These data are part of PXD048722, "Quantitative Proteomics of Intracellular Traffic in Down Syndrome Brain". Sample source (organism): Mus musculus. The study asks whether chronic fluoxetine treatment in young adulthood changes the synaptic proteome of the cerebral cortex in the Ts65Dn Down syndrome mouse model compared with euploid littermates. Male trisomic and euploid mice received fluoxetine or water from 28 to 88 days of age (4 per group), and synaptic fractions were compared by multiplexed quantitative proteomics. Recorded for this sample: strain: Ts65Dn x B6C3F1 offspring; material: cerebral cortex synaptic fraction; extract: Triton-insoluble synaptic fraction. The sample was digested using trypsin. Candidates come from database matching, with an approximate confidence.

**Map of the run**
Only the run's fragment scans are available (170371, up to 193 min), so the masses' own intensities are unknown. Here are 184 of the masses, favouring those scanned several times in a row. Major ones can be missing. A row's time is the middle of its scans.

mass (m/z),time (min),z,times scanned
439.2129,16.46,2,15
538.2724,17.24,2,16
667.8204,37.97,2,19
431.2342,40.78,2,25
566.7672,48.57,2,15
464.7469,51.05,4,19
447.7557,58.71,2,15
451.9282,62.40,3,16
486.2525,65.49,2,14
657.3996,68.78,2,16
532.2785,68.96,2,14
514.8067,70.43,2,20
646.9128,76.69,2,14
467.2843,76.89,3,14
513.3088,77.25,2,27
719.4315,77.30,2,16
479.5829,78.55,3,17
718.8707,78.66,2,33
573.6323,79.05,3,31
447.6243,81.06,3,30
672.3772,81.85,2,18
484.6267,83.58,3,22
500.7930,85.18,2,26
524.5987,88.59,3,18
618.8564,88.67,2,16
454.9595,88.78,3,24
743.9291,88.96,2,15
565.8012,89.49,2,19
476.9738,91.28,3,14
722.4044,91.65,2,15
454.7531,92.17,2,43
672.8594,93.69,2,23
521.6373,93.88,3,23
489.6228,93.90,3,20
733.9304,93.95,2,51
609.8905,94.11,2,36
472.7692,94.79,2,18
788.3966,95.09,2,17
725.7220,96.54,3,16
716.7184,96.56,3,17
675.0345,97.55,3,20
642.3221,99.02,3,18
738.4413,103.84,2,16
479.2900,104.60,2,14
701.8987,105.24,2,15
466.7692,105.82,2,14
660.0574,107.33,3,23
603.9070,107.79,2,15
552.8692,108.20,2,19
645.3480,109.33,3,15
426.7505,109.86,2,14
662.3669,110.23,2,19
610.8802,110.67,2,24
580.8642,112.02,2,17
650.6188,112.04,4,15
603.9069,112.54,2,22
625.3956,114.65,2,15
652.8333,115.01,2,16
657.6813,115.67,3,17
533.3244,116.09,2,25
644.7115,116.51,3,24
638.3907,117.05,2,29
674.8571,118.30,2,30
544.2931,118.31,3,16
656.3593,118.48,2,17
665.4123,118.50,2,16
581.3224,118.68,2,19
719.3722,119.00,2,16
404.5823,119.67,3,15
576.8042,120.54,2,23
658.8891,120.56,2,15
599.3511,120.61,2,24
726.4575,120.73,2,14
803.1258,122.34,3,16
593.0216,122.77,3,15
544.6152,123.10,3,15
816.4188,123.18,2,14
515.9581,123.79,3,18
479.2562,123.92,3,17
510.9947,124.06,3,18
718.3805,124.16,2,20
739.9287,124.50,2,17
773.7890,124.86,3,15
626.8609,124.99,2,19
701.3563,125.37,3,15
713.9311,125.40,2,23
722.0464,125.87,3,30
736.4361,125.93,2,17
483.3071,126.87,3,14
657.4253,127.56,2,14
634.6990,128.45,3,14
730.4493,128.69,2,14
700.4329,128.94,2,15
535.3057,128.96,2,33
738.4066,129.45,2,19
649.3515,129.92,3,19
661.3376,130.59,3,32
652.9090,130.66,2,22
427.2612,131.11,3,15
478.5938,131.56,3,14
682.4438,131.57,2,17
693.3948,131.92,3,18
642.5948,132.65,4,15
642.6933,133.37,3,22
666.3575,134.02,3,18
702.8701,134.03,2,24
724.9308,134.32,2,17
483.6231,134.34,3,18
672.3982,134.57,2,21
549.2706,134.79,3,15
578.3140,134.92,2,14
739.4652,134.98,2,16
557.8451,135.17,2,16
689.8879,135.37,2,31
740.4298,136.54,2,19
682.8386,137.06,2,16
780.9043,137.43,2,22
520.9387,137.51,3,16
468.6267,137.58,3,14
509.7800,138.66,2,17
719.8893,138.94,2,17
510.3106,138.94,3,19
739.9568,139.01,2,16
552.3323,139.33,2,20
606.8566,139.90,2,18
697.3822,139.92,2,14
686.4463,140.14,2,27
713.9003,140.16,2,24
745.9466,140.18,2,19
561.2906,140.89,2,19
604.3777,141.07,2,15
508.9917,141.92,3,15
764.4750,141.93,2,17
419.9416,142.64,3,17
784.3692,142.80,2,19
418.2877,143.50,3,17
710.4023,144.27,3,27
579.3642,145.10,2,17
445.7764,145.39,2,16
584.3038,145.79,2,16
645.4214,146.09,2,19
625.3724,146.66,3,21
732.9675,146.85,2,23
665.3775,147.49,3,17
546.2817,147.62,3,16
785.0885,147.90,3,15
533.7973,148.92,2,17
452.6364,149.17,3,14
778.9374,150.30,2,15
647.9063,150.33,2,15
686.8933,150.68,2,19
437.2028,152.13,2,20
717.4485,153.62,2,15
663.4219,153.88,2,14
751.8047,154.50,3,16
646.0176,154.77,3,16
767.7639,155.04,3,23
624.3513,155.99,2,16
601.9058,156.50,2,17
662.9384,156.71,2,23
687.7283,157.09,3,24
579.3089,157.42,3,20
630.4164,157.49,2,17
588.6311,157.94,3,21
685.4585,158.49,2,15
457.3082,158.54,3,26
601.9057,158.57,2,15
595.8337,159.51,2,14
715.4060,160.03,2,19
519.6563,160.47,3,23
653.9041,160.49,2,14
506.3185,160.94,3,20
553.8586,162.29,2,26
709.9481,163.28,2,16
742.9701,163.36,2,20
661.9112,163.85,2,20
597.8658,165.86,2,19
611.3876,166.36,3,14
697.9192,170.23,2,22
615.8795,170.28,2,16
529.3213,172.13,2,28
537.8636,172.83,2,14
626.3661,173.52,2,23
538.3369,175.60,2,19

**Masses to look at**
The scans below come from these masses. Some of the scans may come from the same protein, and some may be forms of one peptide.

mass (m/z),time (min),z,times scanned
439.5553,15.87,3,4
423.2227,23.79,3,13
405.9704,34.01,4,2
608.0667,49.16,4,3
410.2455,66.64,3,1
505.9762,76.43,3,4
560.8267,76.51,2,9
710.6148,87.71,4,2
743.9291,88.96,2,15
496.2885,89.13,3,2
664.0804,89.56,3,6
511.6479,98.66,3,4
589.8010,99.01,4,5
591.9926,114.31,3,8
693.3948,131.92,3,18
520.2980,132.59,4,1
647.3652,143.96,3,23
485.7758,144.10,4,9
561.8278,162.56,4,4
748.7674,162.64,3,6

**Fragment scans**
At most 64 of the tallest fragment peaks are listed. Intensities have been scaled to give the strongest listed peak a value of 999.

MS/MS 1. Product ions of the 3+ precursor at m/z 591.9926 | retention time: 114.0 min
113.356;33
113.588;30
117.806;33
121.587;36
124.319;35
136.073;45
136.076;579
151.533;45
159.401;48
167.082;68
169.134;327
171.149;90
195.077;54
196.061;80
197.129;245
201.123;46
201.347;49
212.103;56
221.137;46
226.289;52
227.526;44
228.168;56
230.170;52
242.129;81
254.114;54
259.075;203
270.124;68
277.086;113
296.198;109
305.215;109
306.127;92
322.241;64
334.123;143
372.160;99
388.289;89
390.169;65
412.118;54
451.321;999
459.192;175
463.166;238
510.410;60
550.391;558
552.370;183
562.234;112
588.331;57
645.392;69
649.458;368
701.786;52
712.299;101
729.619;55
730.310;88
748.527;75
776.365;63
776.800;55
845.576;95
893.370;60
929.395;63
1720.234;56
Annotation:
451.321 → y1 +K(tmtpro)
550.391 → y2 +V
649.458 → y3 +V
748.527 → y4 +V
845.576 → y5 +P
277.086 → b2 +EM(ox)
390.169 → b3 +L
929.395 → b8
259.075 → b2-18
372.160 → b3-18
459.192 → b4-18
169.134 → internal PV-28
197.129 → internal PV
201.123 → internal LS
296.198 → internal PVV
136.076 → immonium Y
305.215 → intact tag
Candidate peptides:
1. EM(ox)LSSTTYPVVVK(tmtpro), 0.99

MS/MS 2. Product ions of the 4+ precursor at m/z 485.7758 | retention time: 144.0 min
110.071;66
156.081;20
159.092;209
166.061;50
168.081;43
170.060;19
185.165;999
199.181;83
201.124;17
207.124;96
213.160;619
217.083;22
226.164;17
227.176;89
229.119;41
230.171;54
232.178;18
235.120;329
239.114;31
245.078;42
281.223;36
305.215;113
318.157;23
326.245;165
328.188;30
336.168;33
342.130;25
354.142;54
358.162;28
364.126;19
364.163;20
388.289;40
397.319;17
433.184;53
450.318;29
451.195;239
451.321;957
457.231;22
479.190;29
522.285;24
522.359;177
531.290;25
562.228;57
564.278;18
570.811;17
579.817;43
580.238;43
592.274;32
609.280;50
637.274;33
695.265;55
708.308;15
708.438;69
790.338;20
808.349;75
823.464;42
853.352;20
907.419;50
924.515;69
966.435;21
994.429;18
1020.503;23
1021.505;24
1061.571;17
Annotation:
451.321 → y1 +K(tmtpro)
226.164 → y1^2
522.359 → y2 +A
708.438 → y3 +W
823.464 → y4 +D
924.515 → y5 +T
1061.571 → y6 +H
531.290 → y6^2
579.817 → y7^2 +P
213.160 → b2 +VL
326.245 → b3 +L
522.285 → y6-18^2
570.811 → y7-18^2
185.165 → a2
199.181 → internal LL-28
201.124 → internal ID-28
207.124 → internal PH-28
217.083 → internal TD
227.176 → internal LL
229.119 → internal ID
235.120 → internal PH
239.114 → internal HT
245.078 → internal DE
318.157 → internal PHT-18
328.188 → internal VID
336.168 → internal PHT
342.130 → internal DEP
354.142 → internal HTD
358.162 → internal IDE
364.163 → internal EPH
451.195 → internal PHTD
457.231 → internal VIDE
479.190 → internal DEPH
637.274 → internal PHTDW
708.308 → internal PHTDWA
110.071 → immonium H
159.092 → immonium W
305.215 → intact tag
Candidate peptides:
1. VLLVIDEPHTDWAK(tmtpro), 0.99

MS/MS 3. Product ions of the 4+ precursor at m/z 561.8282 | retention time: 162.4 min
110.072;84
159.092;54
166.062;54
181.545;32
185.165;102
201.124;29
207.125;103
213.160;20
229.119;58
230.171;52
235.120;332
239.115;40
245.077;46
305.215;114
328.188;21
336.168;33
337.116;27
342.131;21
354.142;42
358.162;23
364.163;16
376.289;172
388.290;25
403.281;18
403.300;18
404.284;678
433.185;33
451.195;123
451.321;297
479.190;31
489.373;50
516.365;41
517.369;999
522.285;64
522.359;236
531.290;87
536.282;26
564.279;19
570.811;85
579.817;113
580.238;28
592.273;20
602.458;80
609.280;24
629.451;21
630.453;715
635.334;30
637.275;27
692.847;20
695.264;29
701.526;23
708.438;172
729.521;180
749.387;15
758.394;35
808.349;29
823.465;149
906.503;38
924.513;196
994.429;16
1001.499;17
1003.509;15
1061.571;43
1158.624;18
Compared with scan 2, the neutral mass is about 304.21 Da heavier. The peaks in common include scan 2's y1, y2, y3, y4, y5, y6, y6^2 and y7^2. Shifted by that mass: scan 2's b2 to 517.369, b3 to 630.453.
Annotation:
451.321 → y1 +K(tmtpro)
522.359 → y2 +A
708.438 → y3 +W
823.465 → y4 +D
924.513 → y5 +T
1061.571 → y6 +H
531.290 → y6^2
1158.624 → y7 +P
579.817 → y7^2
758.394 → y10^2 +IDE
404.284 → b1 +(tmtpro)-V
517.369 → b2 +L
630.453 → b3 +L
729.521 → b4 +V
906.503 → y5-18
522.285 → y6-18^2
570.811 → y7-18^2
635.334 → y8-18^2
692.847 → y9-18^2
749.387 → y10-18^2
376.289 → a1
489.373 → a2
602.458 → a3
701.526 → a4
185.165 → internal LV-28
201.124 → internal ID-28
207.125 → internal PH-28
213.160 → internal LV
229.119 → internal ID
235.120 → internal PH
239.115 → internal HT
245.077 → internal DE
328.188 → internal VID
336.168 → internal PHT
342.131 → internal DEP
354.142 → internal HTD
358.162 → internal IDE
364.163 → internal EPH
451.195 → internal PHTD
479.190 → internal DEPH
637.275 → internal PHTDW
110.072 → immonium H
159.092 → immonium W
305.215 → intact tag
Candidate peptides:
1. (tmtpro)-VLLVIDEPHTDWAK(tmtpro), 0.99

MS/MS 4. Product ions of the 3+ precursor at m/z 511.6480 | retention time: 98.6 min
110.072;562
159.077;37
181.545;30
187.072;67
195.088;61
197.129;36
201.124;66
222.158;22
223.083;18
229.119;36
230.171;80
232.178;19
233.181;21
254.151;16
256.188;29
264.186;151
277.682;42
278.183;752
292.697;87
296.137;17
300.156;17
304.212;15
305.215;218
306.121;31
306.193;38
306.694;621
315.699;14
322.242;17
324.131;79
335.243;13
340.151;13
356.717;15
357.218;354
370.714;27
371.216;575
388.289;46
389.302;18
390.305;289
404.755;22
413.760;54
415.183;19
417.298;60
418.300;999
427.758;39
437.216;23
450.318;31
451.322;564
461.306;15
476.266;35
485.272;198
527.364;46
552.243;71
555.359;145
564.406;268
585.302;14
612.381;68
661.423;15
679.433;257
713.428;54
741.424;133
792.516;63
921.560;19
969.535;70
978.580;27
Annotation:
451.322 → y1 +K(tmtpro)
564.406 → y2 +I
679.433 → y3 +D
792.516 → y4 +I
921.560 → y5 +E
978.580 → y6 +G
418.300 → b1 +(tmtpro)-I
555.359 → b2 +H
278.183 → b2^2
612.381 → b3 +G
306.694 → b3^2
741.424 → b4 +E
371.216 → b4^2
427.758 → b5^2 +I
969.535 → b6 +D
485.272 → b6^2
661.423 → y3-18
476.266 → b6-18^2
390.305 → a1
527.364 → a2
713.428 → a4
159.077 → internal GE-28
187.072 → internal GE
195.088 → internal HG
201.124 → internal ID-28
229.119 → internal ID
300.156 → internal GEI
306.121 → internal HGE-18
324.131 → internal HGE
415.183 → internal GEID
437.216 → internal HGEI
110.072 → immonium H
305.215 → intact tag
Candidate peptides:
1. (tmtpro)-IHGEIDIK(tmtpro), 0.99

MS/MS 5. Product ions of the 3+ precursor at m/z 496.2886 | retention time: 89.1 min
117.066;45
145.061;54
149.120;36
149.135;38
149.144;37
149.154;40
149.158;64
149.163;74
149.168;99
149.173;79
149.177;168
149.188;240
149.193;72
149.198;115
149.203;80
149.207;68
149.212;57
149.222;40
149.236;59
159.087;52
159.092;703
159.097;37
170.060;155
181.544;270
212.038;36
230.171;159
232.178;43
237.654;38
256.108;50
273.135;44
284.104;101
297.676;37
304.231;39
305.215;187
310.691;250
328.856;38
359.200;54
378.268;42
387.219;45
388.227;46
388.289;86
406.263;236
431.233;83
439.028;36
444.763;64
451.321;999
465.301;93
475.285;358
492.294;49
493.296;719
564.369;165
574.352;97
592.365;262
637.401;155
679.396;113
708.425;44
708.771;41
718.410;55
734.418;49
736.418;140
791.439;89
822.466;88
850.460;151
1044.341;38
Annotation:
451.321 → y1 +K(tmtpro)
637.401 → y2 +W
406.263 → b1 +(tmtpro)-T
493.296 → b2 +S
592.365 → b3 +V
679.396 → b4 +S
736.418 → b5 +G
850.460 → b6 +N
310.691 → y2-17^2
734.418 → y3-17
791.439 → y4-17
475.285 → b2-18
574.352 → b3-18
718.410 → b5-18
378.268 → a1
465.301 → a2
564.369 → a3
708.425 → a5
822.466 → a6
117.066 → internal SG-28
145.061 → internal SG
159.092 → immonium W
305.215 → intact tag
Candidate peptides:
1. (tmtpro)-TSVSGNWK(tmtpro), 0.99

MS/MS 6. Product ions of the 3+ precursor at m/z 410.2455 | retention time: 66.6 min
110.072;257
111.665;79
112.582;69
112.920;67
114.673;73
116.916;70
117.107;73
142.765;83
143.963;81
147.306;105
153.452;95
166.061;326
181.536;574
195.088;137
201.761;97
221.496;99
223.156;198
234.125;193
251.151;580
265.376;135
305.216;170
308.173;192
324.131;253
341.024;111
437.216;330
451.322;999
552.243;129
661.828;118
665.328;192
Against scan 4, the neutral mass is about 304.21 Da lighter. Shared peaks include that scan's y1. Shifted by that mass: scan 4's b2 to 251.151, b3 to 308.173, b4 to 437.216, b6 to 665.328.
Annotation:
451.322 → y1 +K(tmtpro)
251.151 → b2 +IH
308.173 → b3 +G
437.216 → b4 +E
665.328 → b6 +ID
223.156 → a2
195.088 → internal HG
324.131 → internal HGE
110.072 → immonium H
305.216 → intact tag
Candidate peptides:
1. IHGEIDIK(tmtpro), 0.99

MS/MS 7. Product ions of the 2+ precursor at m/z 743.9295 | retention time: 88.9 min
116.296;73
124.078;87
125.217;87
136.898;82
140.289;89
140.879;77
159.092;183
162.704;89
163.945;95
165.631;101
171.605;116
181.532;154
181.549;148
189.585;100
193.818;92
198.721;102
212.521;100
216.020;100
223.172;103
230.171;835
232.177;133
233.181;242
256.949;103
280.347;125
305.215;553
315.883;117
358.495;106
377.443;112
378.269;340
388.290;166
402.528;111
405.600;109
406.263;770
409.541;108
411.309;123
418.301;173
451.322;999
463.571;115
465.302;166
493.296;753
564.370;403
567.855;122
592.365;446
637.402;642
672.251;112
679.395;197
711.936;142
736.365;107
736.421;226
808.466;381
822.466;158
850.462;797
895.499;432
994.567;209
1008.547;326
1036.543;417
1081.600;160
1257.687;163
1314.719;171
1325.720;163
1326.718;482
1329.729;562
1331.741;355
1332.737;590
The same neutral mass as scan 5, at another charge and at about the same time. Recurring here: that scan's b1, b2, b3, b4, b5, b6, y1 and y2.
Annotation:
451.322 → y1 +K(tmtpro)
637.402 → y2 +W
808.466 → y4 +GN
895.499 → y5 +S
994.567 → y6 +V
1081.600 → y7 +S
406.263 → b1 +(tmtpro)-T
493.296 → b2 +S
592.365 → b3 +V
679.395 → b4 +S
736.421 → b5 +G
850.462 → b6 +N
1036.543 → b7 +W
378.269 → a1
465.302 → a2
564.370 → a3
822.466 → a6
1008.547 → a7
159.092 → immonium W
305.215 → intact tag
Candidate peptides:
1. (tmtpro)-TSVSGNWK(tmtpro), 0.99

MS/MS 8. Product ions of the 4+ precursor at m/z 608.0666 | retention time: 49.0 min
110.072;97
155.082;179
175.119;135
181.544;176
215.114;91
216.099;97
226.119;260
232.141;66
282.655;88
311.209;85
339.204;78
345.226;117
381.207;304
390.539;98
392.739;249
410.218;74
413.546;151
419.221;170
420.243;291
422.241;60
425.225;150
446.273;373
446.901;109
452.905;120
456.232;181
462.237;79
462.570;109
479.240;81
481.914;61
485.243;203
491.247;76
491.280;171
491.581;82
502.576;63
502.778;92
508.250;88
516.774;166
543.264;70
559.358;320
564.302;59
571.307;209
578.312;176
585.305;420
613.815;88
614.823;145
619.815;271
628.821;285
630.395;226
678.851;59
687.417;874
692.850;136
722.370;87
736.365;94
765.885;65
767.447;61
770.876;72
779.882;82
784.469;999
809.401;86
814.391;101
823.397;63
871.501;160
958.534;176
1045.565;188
Annotation:
175.119 → y1 +R
232.141 → y2 +G
345.226 → y3 +L
446.273 → y4 +T
559.358 → y5 +L
630.395 → y6 +A
687.417 → y7 +G
784.469 → y8 +P
392.739 → y8^2
871.501 → y9 +S
958.534 → y10 +S
1045.565 → y11 +S
420.243 → b1 +(tmtpro)-D
491.280 → b2 +A
578.312 → b3 +S
516.774 → b8^2
585.305 → b9^2 +H
390.539 → b9^3
628.821 → b10^2 +S
692.850 → b11^2 +Q
462.237 → b11^3
736.365 → b12^2 +S
491.247 → b12^3
779.882 → b13^2 +S
823.397 → b14^2 +S
215.114 → y2-17
767.447 → y8-17
619.815 → b10-18^2
770.876 → b13-18^2
814.391 → b14-18^2
155.082 → internal PG
216.099 → internal SQ
226.119 → internal PGA
339.204 → internal PGAL
110.072 → immonium H
462.570 → b11^3+i
491.581 → b12^3+i
Candidate peptides:
1. (tmtpro)-DASPGRGSHSQSSSPGALTLGR, 0.99

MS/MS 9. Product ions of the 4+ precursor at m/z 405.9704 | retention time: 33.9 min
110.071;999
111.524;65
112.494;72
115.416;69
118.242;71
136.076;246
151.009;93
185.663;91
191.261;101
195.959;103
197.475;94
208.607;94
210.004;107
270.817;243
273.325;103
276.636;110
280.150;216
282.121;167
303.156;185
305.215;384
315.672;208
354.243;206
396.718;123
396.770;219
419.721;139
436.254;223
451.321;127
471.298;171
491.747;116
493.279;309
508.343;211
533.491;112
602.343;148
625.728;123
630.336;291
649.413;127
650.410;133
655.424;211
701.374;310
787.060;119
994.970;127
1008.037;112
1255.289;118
Annotation:
451.321 → y1 +K(tmtpro)
508.343 → y2 +G
436.254 → b1 +(tmtpro)-M
493.279 → b2 +G
630.336 → b3 +H
315.672 → b3^2
701.374 → b4 +A
419.721 → b5^2 +H
280.150 → b5^3
491.747 → b7^2 +SG
602.343 → a3
282.121 → internal HSG
110.071 → immonium H
305.215 → intact tag
Candidate peptides:
1. (tmtpro)-MGHAHSGMGK(tmtpro), 0.99

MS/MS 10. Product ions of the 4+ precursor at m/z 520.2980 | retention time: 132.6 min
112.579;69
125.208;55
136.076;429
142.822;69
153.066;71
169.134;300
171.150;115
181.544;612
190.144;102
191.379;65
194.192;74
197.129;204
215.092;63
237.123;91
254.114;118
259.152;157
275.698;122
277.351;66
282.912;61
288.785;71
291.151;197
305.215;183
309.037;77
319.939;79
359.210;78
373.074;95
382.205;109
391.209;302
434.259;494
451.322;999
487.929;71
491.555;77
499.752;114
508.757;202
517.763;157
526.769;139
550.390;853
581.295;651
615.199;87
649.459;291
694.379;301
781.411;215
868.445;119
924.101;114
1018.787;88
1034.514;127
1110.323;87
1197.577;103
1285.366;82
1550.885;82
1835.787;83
Against scan 1, the neutral mass is about 304.21 Da heavier. Shared peaks include scan 1's y1, y2 and y3. Moved by the same mass: that scan's b2 to 581.295, b3 to 694.379.
Annotation:
451.322 → y1 +K(tmtpro)
550.390 → y2 +V
275.698 → y2^2
649.459 → y3 +V
434.259 → b1 +(tmtpro)-E
581.295 → b2 +M(ox)
694.379 → b3 +L
781.411 → b4 +S
868.445 → b5 +S
169.134 → internal PV-28
197.129 → internal PV
136.076 → immonium Y
305.215 → intact tag
Candidate peptides:
1. (tmtpro)-EM(ox)LSSTTYPVVVK(tmtpro), 0.99

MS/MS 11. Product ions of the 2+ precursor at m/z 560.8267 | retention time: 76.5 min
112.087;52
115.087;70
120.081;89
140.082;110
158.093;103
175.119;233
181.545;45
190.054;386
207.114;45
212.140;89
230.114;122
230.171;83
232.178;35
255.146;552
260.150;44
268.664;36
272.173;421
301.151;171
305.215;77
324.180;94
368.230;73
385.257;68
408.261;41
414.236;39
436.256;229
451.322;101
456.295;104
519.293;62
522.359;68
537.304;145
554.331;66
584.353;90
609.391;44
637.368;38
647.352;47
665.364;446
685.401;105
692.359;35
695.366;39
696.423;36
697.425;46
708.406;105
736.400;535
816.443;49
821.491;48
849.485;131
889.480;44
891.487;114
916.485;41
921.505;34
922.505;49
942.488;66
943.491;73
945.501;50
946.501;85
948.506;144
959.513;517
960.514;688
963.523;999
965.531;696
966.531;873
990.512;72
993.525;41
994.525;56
Annotation:
175.119 → y1 +R
272.173 → y2 +P
385.257 → y3 +L
456.295 → y4 +A
584.353 → y5 +Q
685.401 → y6 +T
436.256 → b1 +(tmtpro)-M
537.304 → b2 +T
665.364 → b3 +Q
736.400 → b4 +A
849.485 → b5 +L
158.093 → y1-17
255.146 → y2-17
368.230 → y3-17
519.293 → b2-18
647.352 → b3-18
408.261 → a1
637.368 → a3
708.406 → a4
821.491 → a5
301.151 → internal TQA
414.236 → internal TQAL
112.087 → immonium R-17
305.215 → intact tag
Candidate peptides:
1. (tmtpro)-MTQALPR, 0.99

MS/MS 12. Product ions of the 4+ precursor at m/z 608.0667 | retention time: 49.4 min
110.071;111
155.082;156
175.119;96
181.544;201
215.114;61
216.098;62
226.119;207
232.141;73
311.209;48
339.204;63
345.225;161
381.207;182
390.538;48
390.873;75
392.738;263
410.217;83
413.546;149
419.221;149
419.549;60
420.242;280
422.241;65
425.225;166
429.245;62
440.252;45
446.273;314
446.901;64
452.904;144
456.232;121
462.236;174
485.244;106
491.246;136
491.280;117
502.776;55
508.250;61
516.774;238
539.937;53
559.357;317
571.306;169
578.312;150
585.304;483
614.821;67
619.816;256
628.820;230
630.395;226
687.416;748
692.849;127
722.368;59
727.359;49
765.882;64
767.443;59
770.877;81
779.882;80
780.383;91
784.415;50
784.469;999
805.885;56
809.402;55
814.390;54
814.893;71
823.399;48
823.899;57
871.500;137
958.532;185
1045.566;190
The same precursor as scan 8 and at about the same time. Shared peaks include scan 8's y5, y6, y7, y8, y8^2, y9, y10 and y11.
Annotation:
175.119 → y1 +R
232.141 → y2 +G
345.225 → y3 +L
446.273 → y4 +T
559.357 → y5 +L
630.395 → y6 +A
687.416 → y7 +G
784.469 → y8 +P
392.738 → y8^2
871.500 → y9 +S
958.532 → y10 +S
1045.566 → y11 +S
420.242 → b1 +(tmtpro)-D
491.280 → b2 +A
578.312 → b3 +S
516.774 → b8^2
585.304 → b9^2 +H
390.538 → b9^3
628.820 → b10^2 +S
419.549 → b10^3
692.849 → b11^2 +Q
462.236 → b11^3
491.246 → b12^3 +S
779.882 → b13^2 +S
823.399 → b14^2 +S
215.114 → y2-17
429.245 → y4-17
767.443 → y8-17
619.816 → b10-18^2
727.359 → b12-18^2
770.877 → b13-18^2
814.390 → b14-18^2
814.893 → b14-17^2
155.082 → internal PG
216.098 → internal SQ
226.119 → internal PGA
339.204 → internal PGAL
440.252 → internal PGALT
110.071 → immonium H
780.383 → b13^2+i
823.899 → b14^2+i
Candidate peptides:
1. (tmtpro)-DASPGRGSHSQSSSPGALTLGR, 0.99

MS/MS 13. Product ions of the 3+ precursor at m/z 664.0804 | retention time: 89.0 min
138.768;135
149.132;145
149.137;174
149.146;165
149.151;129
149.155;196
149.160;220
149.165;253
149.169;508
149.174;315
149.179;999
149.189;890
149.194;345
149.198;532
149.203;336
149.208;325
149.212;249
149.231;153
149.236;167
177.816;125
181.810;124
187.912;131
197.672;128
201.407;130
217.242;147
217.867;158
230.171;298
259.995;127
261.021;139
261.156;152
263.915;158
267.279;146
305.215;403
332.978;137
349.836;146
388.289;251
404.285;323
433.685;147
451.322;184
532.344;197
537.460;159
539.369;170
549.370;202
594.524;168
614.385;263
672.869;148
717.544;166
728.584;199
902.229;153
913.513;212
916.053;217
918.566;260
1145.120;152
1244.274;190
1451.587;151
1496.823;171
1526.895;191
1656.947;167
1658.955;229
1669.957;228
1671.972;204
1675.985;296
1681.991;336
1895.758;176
Annotation:
451.322 → y1 +K(tmtpro)
614.385 → y2 +Y
913.513 → y5 +GQN
404.285 → b1 +(tmtpro)-V
532.344 → b2 +Q
539.369 → b4^2 +K(tmtpro)I
305.215 → intact tag
Candidate peptides:
1. (tmtpro)-VQK(tmtpro)IGQNYK(tmtpro), 0.90

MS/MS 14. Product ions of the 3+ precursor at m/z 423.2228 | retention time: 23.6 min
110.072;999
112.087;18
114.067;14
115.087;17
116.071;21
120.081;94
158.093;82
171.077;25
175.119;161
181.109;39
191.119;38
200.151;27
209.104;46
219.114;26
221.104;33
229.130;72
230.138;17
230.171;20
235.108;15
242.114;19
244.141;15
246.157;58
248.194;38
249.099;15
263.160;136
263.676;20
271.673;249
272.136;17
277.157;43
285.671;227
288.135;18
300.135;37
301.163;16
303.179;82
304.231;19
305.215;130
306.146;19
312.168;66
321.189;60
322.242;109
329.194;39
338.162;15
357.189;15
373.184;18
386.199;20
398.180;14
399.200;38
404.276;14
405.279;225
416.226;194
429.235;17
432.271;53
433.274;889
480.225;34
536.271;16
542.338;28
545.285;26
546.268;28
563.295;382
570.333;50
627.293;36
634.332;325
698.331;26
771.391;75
Annotation:
175.119 → y1 +R
246.157 → y2 +A
480.225 → y4 +SM(ox)
627.293 → y5 +F
698.331 → y6 +A
433.274 → b1 +(tmtpro)-Q
570.333 → b2 +H
285.671 → b2^2
321.189 → b3^2 +A
158.093 → y1-17
229.130 → y2-17
329.194 → y3-64
416.226 → y4-64
563.295 → y5-64
771.391 → y7-64
277.157 → b2-17^2
429.235 → b5-18^2
405.279 → a1
542.338 → a2
634.332 → parent^2
181.109 → internal HA-28
191.119 → internal AF-28
209.104 → internal HA
219.114 → internal AF
235.108 → internal FS
288.135 → internal AFS-18
306.146 → internal AFS
110.072 → immonium H
112.087 → immonium R-17
120.081 → immonium F
305.215 → intact tag
Candidate peptides:
1. (tmtpro)-QHAFSM(ox)AR, 0.99

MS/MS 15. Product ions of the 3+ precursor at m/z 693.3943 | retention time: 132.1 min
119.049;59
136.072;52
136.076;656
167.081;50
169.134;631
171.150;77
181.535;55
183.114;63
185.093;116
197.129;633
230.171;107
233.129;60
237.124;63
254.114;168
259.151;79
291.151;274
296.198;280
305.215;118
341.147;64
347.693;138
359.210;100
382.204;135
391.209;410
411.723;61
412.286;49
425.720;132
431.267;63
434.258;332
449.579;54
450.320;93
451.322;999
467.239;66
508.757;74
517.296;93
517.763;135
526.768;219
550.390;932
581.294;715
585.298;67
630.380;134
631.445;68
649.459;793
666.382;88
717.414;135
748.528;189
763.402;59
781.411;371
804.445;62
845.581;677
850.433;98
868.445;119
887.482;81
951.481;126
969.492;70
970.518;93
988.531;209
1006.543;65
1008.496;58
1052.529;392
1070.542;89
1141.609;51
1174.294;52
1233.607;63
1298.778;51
The same neutral mass as scan 10, in a different charge state and at about the same time. The peaks in common include scan 10's b1, b2, b4, b5, y1, y2 and y3.
Annotation:
451.322 → y1 +K(tmtpro)
550.390 → y2 +V
649.459 → y3 +V
748.528 → y4 +V
845.581 → y5 +P
434.258 → b1 +(tmtpro)-E
581.294 → b2 +M(ox)
781.411 → b4 +LS
868.445 → b5 +S
969.492 → b6 +T
1070.542 → b7 +T
1233.607 → b8 +Y
631.445 → y3-18
517.296 → b2-64
630.380 → b3-64
717.414 → b4-64
763.402 → b4-18
804.445 → b5-64
850.433 → b5-18
951.481 → b6-18
1006.543 → b7-64
1052.529 → b7-18
666.382 → a3
169.134 → internal PV-28
197.129 → internal PV
296.198 → internal PVV
136.076 → immonium Y
305.215 → intact tag
Candidate peptides:
1. (tmtpro)-EM(ox)LSSTTYPVVVK(tmtpro), 0.99

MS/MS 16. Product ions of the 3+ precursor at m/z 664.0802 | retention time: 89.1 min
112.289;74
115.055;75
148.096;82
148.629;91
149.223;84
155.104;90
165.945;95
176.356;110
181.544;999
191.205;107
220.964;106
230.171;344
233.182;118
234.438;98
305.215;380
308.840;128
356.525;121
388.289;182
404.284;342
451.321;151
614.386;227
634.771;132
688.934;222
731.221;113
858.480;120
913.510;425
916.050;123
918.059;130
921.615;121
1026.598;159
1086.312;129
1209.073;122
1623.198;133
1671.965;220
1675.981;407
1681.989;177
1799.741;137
Same precursor as scan 13 and at about the same time. The peaks in common include that scan's b1, y1, y2 and y5.
Annotation:
451.321 → y1 +K(tmtpro)
614.386 → y2 +Y
913.510 → y5 +GQN
1026.598 → y6 +I
404.284 → b1 +(tmtpro)-V
688.934 → b7^2
305.215 → intact tag
Candidate peptides:
1. (tmtpro)-VQK(tmtpro)IGQNYK(tmtpro), 0.98

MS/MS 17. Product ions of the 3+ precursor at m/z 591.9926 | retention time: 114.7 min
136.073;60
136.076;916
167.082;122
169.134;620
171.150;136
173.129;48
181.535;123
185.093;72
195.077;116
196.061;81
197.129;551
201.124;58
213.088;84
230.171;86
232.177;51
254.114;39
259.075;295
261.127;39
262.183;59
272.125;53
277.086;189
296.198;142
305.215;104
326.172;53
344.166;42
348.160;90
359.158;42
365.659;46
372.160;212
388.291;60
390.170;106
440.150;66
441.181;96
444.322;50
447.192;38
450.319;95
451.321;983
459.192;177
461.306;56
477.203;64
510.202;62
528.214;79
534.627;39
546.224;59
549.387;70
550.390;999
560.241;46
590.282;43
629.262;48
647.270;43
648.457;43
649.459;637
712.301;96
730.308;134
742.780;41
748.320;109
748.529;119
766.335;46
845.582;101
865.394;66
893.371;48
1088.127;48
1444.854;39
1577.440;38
Same precursor as scan 1. The peaks in common include scan 1's b2, b3, y1, y2, y3, y4 and y5.
Annotation:
451.321 → y1 +K(tmtpro)
550.390 → y2 +V
649.459 → y3 +V
748.529 → y4 +V
845.582 → y5 +P
277.086 → b2 +EM(ox)
390.170 → b3 +L
477.203 → b4 +S
766.335 → b7 +STT
213.088 → b2-64
259.075 → b2-18
326.172 → b3-64
372.160 → b3-18
459.192 → b4-18
546.224 → b5-18
647.270 → b6-18
748.320 → b7-18
865.394 → b8-64
169.134 → internal PV-28
173.129 → internal LS-28
197.129 → internal PV
201.124 → internal LS
261.127 → internal M(ox)L
296.198 → internal PVV
348.160 → internal M(ox)LS
136.076 → immonium Y
305.215 → intact tag
Candidate peptides:
1. EM(ox)LSSTTYPVVVK(tmtpro), 0.99

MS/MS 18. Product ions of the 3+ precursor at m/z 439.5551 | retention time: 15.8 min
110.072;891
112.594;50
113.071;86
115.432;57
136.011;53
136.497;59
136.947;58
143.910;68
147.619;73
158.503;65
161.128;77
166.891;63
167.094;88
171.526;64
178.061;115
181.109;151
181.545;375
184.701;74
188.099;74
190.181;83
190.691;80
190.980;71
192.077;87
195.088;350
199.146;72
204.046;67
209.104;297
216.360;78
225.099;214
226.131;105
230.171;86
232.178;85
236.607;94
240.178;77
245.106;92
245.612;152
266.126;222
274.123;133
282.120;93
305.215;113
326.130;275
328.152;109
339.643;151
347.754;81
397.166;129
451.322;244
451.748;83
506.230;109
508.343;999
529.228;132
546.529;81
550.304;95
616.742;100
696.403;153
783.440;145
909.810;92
Against scan 9, the neutral mass is about 304.21 Da lighter. The peaks in common include scan 9's y1 and y2. Shifted by that mass, divided by the ion's charge: scan 9's b3 to 326.130, b4 to 397.166, b7^2 to 339.643.
Annotation:
451.322 → y1 +K(tmtpro)
508.343 → y2 +G
696.403 → y4 +GM
783.440 → y5 +S
326.130 → b3 +MGH
397.166 → b4 +A
339.643 → b7^2 +HSG
451.748 → y6-18^2
266.126 → internal GHA
282.120 → internal HSG
110.072 → immonium H
305.215 → intact tag
Candidate peptides:
1. MGHAHSGMGK(tmtpro), 0.99

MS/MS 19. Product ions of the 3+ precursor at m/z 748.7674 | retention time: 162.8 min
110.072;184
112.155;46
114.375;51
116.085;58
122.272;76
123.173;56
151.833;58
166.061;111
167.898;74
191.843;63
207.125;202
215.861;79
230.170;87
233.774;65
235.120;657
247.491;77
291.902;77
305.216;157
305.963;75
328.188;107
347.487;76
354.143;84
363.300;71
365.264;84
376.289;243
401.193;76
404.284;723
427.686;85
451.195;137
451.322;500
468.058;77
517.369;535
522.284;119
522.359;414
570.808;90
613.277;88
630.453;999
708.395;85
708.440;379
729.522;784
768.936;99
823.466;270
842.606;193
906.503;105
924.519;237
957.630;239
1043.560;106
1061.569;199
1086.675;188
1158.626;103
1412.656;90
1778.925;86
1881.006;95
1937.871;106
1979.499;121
The same neutral mass as scan 3, at another charge and at about the same time. Recurring here: scan 3's b4, y1, y2, y3, y4, y5, y6 and y7.
Annotation:
451.322 → y1 +K(tmtpro)
522.359 → y2 +A
708.440 → y3 +W
823.466 → y4 +D
924.519 → y5 +T
1061.569 → y6 +H
1158.626 → y7 +P
404.284 → b1 +(tmtpro)-V
517.369 → b2 +L
630.453 → b3 +L
729.522 → b4 +V
842.606 → b5 +I
957.630 → b6 +D
1086.675 → b7 +E
768.936 → b11^2
906.503 → y5-18
1043.560 → y6-18
522.284 → y6-18^2
570.808 → y7-18^2
376.289 → a1
207.125 → internal PH-28
235.120 → internal PH
328.188 → internal VID
354.143 → internal HTD
451.195 → internal PHTD
110.072 → immonium H
305.216 → intact tag
Candidate peptides:
1. (tmtpro)-VLLVIDEPHTDWAK(tmtpro), 0.99

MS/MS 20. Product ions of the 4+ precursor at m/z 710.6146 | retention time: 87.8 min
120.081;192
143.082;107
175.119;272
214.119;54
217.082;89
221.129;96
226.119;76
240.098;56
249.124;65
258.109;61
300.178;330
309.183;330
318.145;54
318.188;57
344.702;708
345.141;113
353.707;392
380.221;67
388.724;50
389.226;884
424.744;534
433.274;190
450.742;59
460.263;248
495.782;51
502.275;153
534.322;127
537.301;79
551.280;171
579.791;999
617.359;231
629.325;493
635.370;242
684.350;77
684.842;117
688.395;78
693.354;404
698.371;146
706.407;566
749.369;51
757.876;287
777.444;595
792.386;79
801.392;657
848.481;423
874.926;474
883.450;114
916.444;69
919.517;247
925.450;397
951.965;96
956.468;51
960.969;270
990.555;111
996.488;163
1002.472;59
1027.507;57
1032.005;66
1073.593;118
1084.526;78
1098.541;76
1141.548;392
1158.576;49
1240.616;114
Annotation:
175.119 → y1 +R
502.275 → y6
450.742 → y11^2
551.280 → y14^2 +GGS
1158.576 → y15 +G
579.791 → y15^2
629.325 → y16^2 +V
693.354 → y17^2 +Q
757.876 → y18^2 +E
801.392 → y19^2 +S
874.926 → y20^2 +F
925.450 → y21^2 +T
960.969 → y22^2 +A
996.488 → y23^2 +A
1032.005 → y24^2 +A
433.274 → b1 +(tmtpro)-Q
534.322 → b2 +T
635.370 → b3 +T
706.407 → b4 +A
777.444 → b5 +A
848.481 → b6 +A
919.517 → b7 +A
990.555 → b8 +A
698.371 → y8-17
883.450 → y11-17
1027.507 → y13-17
1084.526 → y14-17
1141.548 → y15-17
1240.616 → y16-17
684.350 → y17-18^2
684.842 → y17-17^2
749.369 → y18-17^2
792.386 → y19-18^2
916.444 → y21-18^2
951.965 → y22-18^2
617.359 → b3-18
688.395 → b4-18
1073.593 → b9-18
143.082 → internal AA
214.119 → internal AAA
217.082 → internal SE
221.129 → internal TF-28
240.098 → internal EQ-18
249.124 → internal TF
258.109 → internal EQ
345.141 → internal SEQ
120.081 → immonium F
Candidate peptides:
1. (tmtpro)-QTTAAAAATFSEQVGGGSGGAGRGGAAAR, 0.99

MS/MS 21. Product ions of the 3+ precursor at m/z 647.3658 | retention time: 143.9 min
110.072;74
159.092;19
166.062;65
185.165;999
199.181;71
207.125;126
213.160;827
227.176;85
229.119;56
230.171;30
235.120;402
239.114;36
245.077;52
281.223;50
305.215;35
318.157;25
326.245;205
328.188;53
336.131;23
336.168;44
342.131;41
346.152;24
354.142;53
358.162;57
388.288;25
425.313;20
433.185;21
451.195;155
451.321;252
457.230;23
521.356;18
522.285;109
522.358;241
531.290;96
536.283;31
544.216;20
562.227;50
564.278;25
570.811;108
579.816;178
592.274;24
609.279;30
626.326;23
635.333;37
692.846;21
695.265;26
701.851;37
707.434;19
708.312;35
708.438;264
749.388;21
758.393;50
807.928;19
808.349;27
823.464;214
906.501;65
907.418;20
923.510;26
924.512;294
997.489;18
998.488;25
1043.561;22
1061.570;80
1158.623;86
Same neutral mass as scan 2, at another charge and at about the same time. Shared peaks include that scan's y1, y2, y3, y4, y5, y6, y6^2 and y7^2.
Annotation:
451.321 → y1 +K(tmtpro)
522.358 → y2 +A
708.438 → y3 +W
823.464 → y4 +D
924.512 → y5 +T
1061.570 → y6 +H
531.290 → y6^2
1158.623 → y7 +P
579.816 → y7^2
701.851 → y9^2 +DE
758.393 → y10^2 +I
807.928 → y11^2 +V
213.160 → b2 +VL
326.245 → b3 +L
425.313 → b4 +V
906.501 → y5-18
1043.561 → y6-18
522.285 → y6-18^2
570.811 → y7-18^2
635.333 → y8-18^2
692.846 → y9-18^2
749.388 → y10-18^2
185.165 → a2
199.181 → internal LL-28
207.125 → internal PH-28
227.176 → internal LL
229.119 → internal ID
235.120 → internal PH
239.114 → internal HT
245.077 → internal DE
318.157 → internal PHT-18
328.188 → internal VID
336.131 → internal HTD-18
336.168 → internal PHT
342.131 → internal DEP
354.142 → internal HTD
358.162 → internal IDE
451.195 → internal PHTD
457.230 → internal VIDE
708.312 → internal PHTDWA
110.072 → immonium H
159.092 → immonium W
305.215 → intact tag
Candidate peptides:
1. VLLVIDEPHTDWAK(tmtpro), 0.99

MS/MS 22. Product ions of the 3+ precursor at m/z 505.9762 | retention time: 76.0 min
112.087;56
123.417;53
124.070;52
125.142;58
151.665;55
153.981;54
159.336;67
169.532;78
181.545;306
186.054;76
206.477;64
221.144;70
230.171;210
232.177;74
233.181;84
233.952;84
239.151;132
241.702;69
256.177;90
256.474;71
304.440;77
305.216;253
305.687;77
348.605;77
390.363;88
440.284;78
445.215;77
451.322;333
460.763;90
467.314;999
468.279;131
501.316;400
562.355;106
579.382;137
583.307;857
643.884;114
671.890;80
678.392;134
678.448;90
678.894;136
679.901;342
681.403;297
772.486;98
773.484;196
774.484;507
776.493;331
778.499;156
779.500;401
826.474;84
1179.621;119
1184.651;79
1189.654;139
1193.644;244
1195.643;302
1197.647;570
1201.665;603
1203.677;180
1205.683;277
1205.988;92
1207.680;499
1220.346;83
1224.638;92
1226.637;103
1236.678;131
Annotation:
451.322 → y1 +K(tmtpro)
579.382 → y2 +Q
678.448 → y3 +V
467.314 → y5^2 +VR
468.279 → b1 +(tmtpro)-Y
583.307 → b2 +D
562.355 → y2-17
460.763 → b5-17^2
440.284 → a1
112.087 → immonium R-17
305.216 → intact tag
Candidate peptides:
1. (tmtpro)-YDVRVQK(tmtpro), 0.95

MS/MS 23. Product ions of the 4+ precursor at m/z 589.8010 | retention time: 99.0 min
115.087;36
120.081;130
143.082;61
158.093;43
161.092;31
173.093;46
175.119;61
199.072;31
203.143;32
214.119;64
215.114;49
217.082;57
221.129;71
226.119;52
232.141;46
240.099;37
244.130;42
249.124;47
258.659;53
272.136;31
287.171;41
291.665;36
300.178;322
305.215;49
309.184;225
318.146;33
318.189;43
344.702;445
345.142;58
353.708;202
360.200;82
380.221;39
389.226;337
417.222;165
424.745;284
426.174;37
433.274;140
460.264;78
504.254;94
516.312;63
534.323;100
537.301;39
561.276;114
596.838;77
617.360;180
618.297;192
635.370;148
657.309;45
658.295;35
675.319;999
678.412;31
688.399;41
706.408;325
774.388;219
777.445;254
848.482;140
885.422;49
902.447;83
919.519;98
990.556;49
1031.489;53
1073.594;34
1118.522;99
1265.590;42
Against scan 20, this peptide measures about 483.25 Da lighter. The peaks in common include that scan's b2, b3, b4, b5, b6, b7, b8 and y1. Shifted by that mass: scan 20's y15 to 675.319 (y9 here).
Annotation:
175.119 → y1 +R
232.141 → y2 +G
360.200 → y4 +GA
417.222 → y5 +G
504.254 → y6 +S
561.276 → y7 +G
618.297 → y8 +G
675.319 → y9 +G
774.388 → y10 +V
902.447 → y11 +Q
1031.489 → y12 +E
1118.522 → y13 +S
1265.590 → y14 +F
433.274 → b1 +(tmtpro)-Q
534.323 → b2 +T
635.370 → b3 +T
706.408 → b4 +A
777.445 → b5 +A
848.482 → b6 +A
919.519 → b7 +A
990.556 → b8 +A
158.093 → y1-17
215.114 → y2-17
272.136 → y7-18^2
657.309 → y9-18
658.295 → y9-17
885.422 → y11-17
516.312 → b2-18
617.360 → b3-18
688.399 → b4-18
1073.594 → b9-18
678.412 → a4
115.087 → internal AA-28
143.082 → internal AA
173.093 → internal TA
199.072 → internal SE-18
214.119 → internal AAA
217.082 → internal SE
221.129 → internal TF-28
226.119 → internal TAA-18
244.130 → internal TAA
249.124 → internal TF
345.142 → internal SEQ
120.081 → immonium F
305.215 → intact tag
Candidate peptides:
1. (tmtpro)-QTTAAAAATFSEQVGGGSGGAGR, 0.99

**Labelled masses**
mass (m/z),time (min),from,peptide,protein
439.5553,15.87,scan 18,MGHAHSGMGK(tmtpro),Syn1
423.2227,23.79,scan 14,(tmtpro)-QHAFSM(ox)AR,Syn1
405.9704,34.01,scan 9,(tmtpro)-MGHAHSGMGK(tmtpro),Syn1
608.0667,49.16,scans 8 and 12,(tmtpro)-DASPGRGSHSQSSSPGALTLGR,Syn1
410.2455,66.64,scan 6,IHGEIDIK(tmtpro),Syn1
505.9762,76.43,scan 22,(tmtpro)-YDVRVQK(tmtpro),Syn1
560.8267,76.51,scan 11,(tmtpro)-MTQALPR,Syn1
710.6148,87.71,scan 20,(tmtpro)-QTTAAAAATFSEQVGGGSGGAGRGGAAAR,Syn1
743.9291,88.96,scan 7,(tmtpro)-TSVSGNWK(tmtpro),Syn1
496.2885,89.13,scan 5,(tmtpro)-TSVSGNWK(tmtpro),Syn1
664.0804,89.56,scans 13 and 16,(tmtpro)-VQK(tmtpro)IGQNYK(tmtpro),Syn1
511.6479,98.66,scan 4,(tmtpro)-IHGEIDIK(tmtpro),Syn1
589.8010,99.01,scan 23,(tmtpro)-QTTAAAAATFSEQVGGGSGGAGR,Syn1
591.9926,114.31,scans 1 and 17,EM(ox)LSSTTYPVVVK(tmtpro),Syn1
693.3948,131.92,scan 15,(tmtpro)-EM(ox)LSSTTYPVVVK(tmtpro),Syn1
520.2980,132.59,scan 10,(tmtpro)-EM(ox)LSSTTYPVVVK(tmtpro),Syn1
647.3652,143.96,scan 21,VLLVIDEPHTDWAK(tmtpro),Syn1
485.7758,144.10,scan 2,VLLVIDEPHTDWAK(tmtpro),Syn1
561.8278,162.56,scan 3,(tmtpro)-VLLVIDEPHTDWAK(tmtpro),Syn1
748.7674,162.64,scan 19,(tmtpro)-VLLVIDEPHTDWAK(tmtpro),Syn1

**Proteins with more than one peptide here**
- Scans 1, 2, 3, 4, 5, 6, 7, 8, 9, 10, 11, 12, 13, 14, 15, 16, 17, 18, 19, 20, 21, 22 and 23: 12 peptides of Synapsin-1 (Syn1, O88935). These scans cover residues 86-128, 135-142, 187-194, 257-279, 312-324, 329-336, 414-420 and 425-446 of its 706 residues.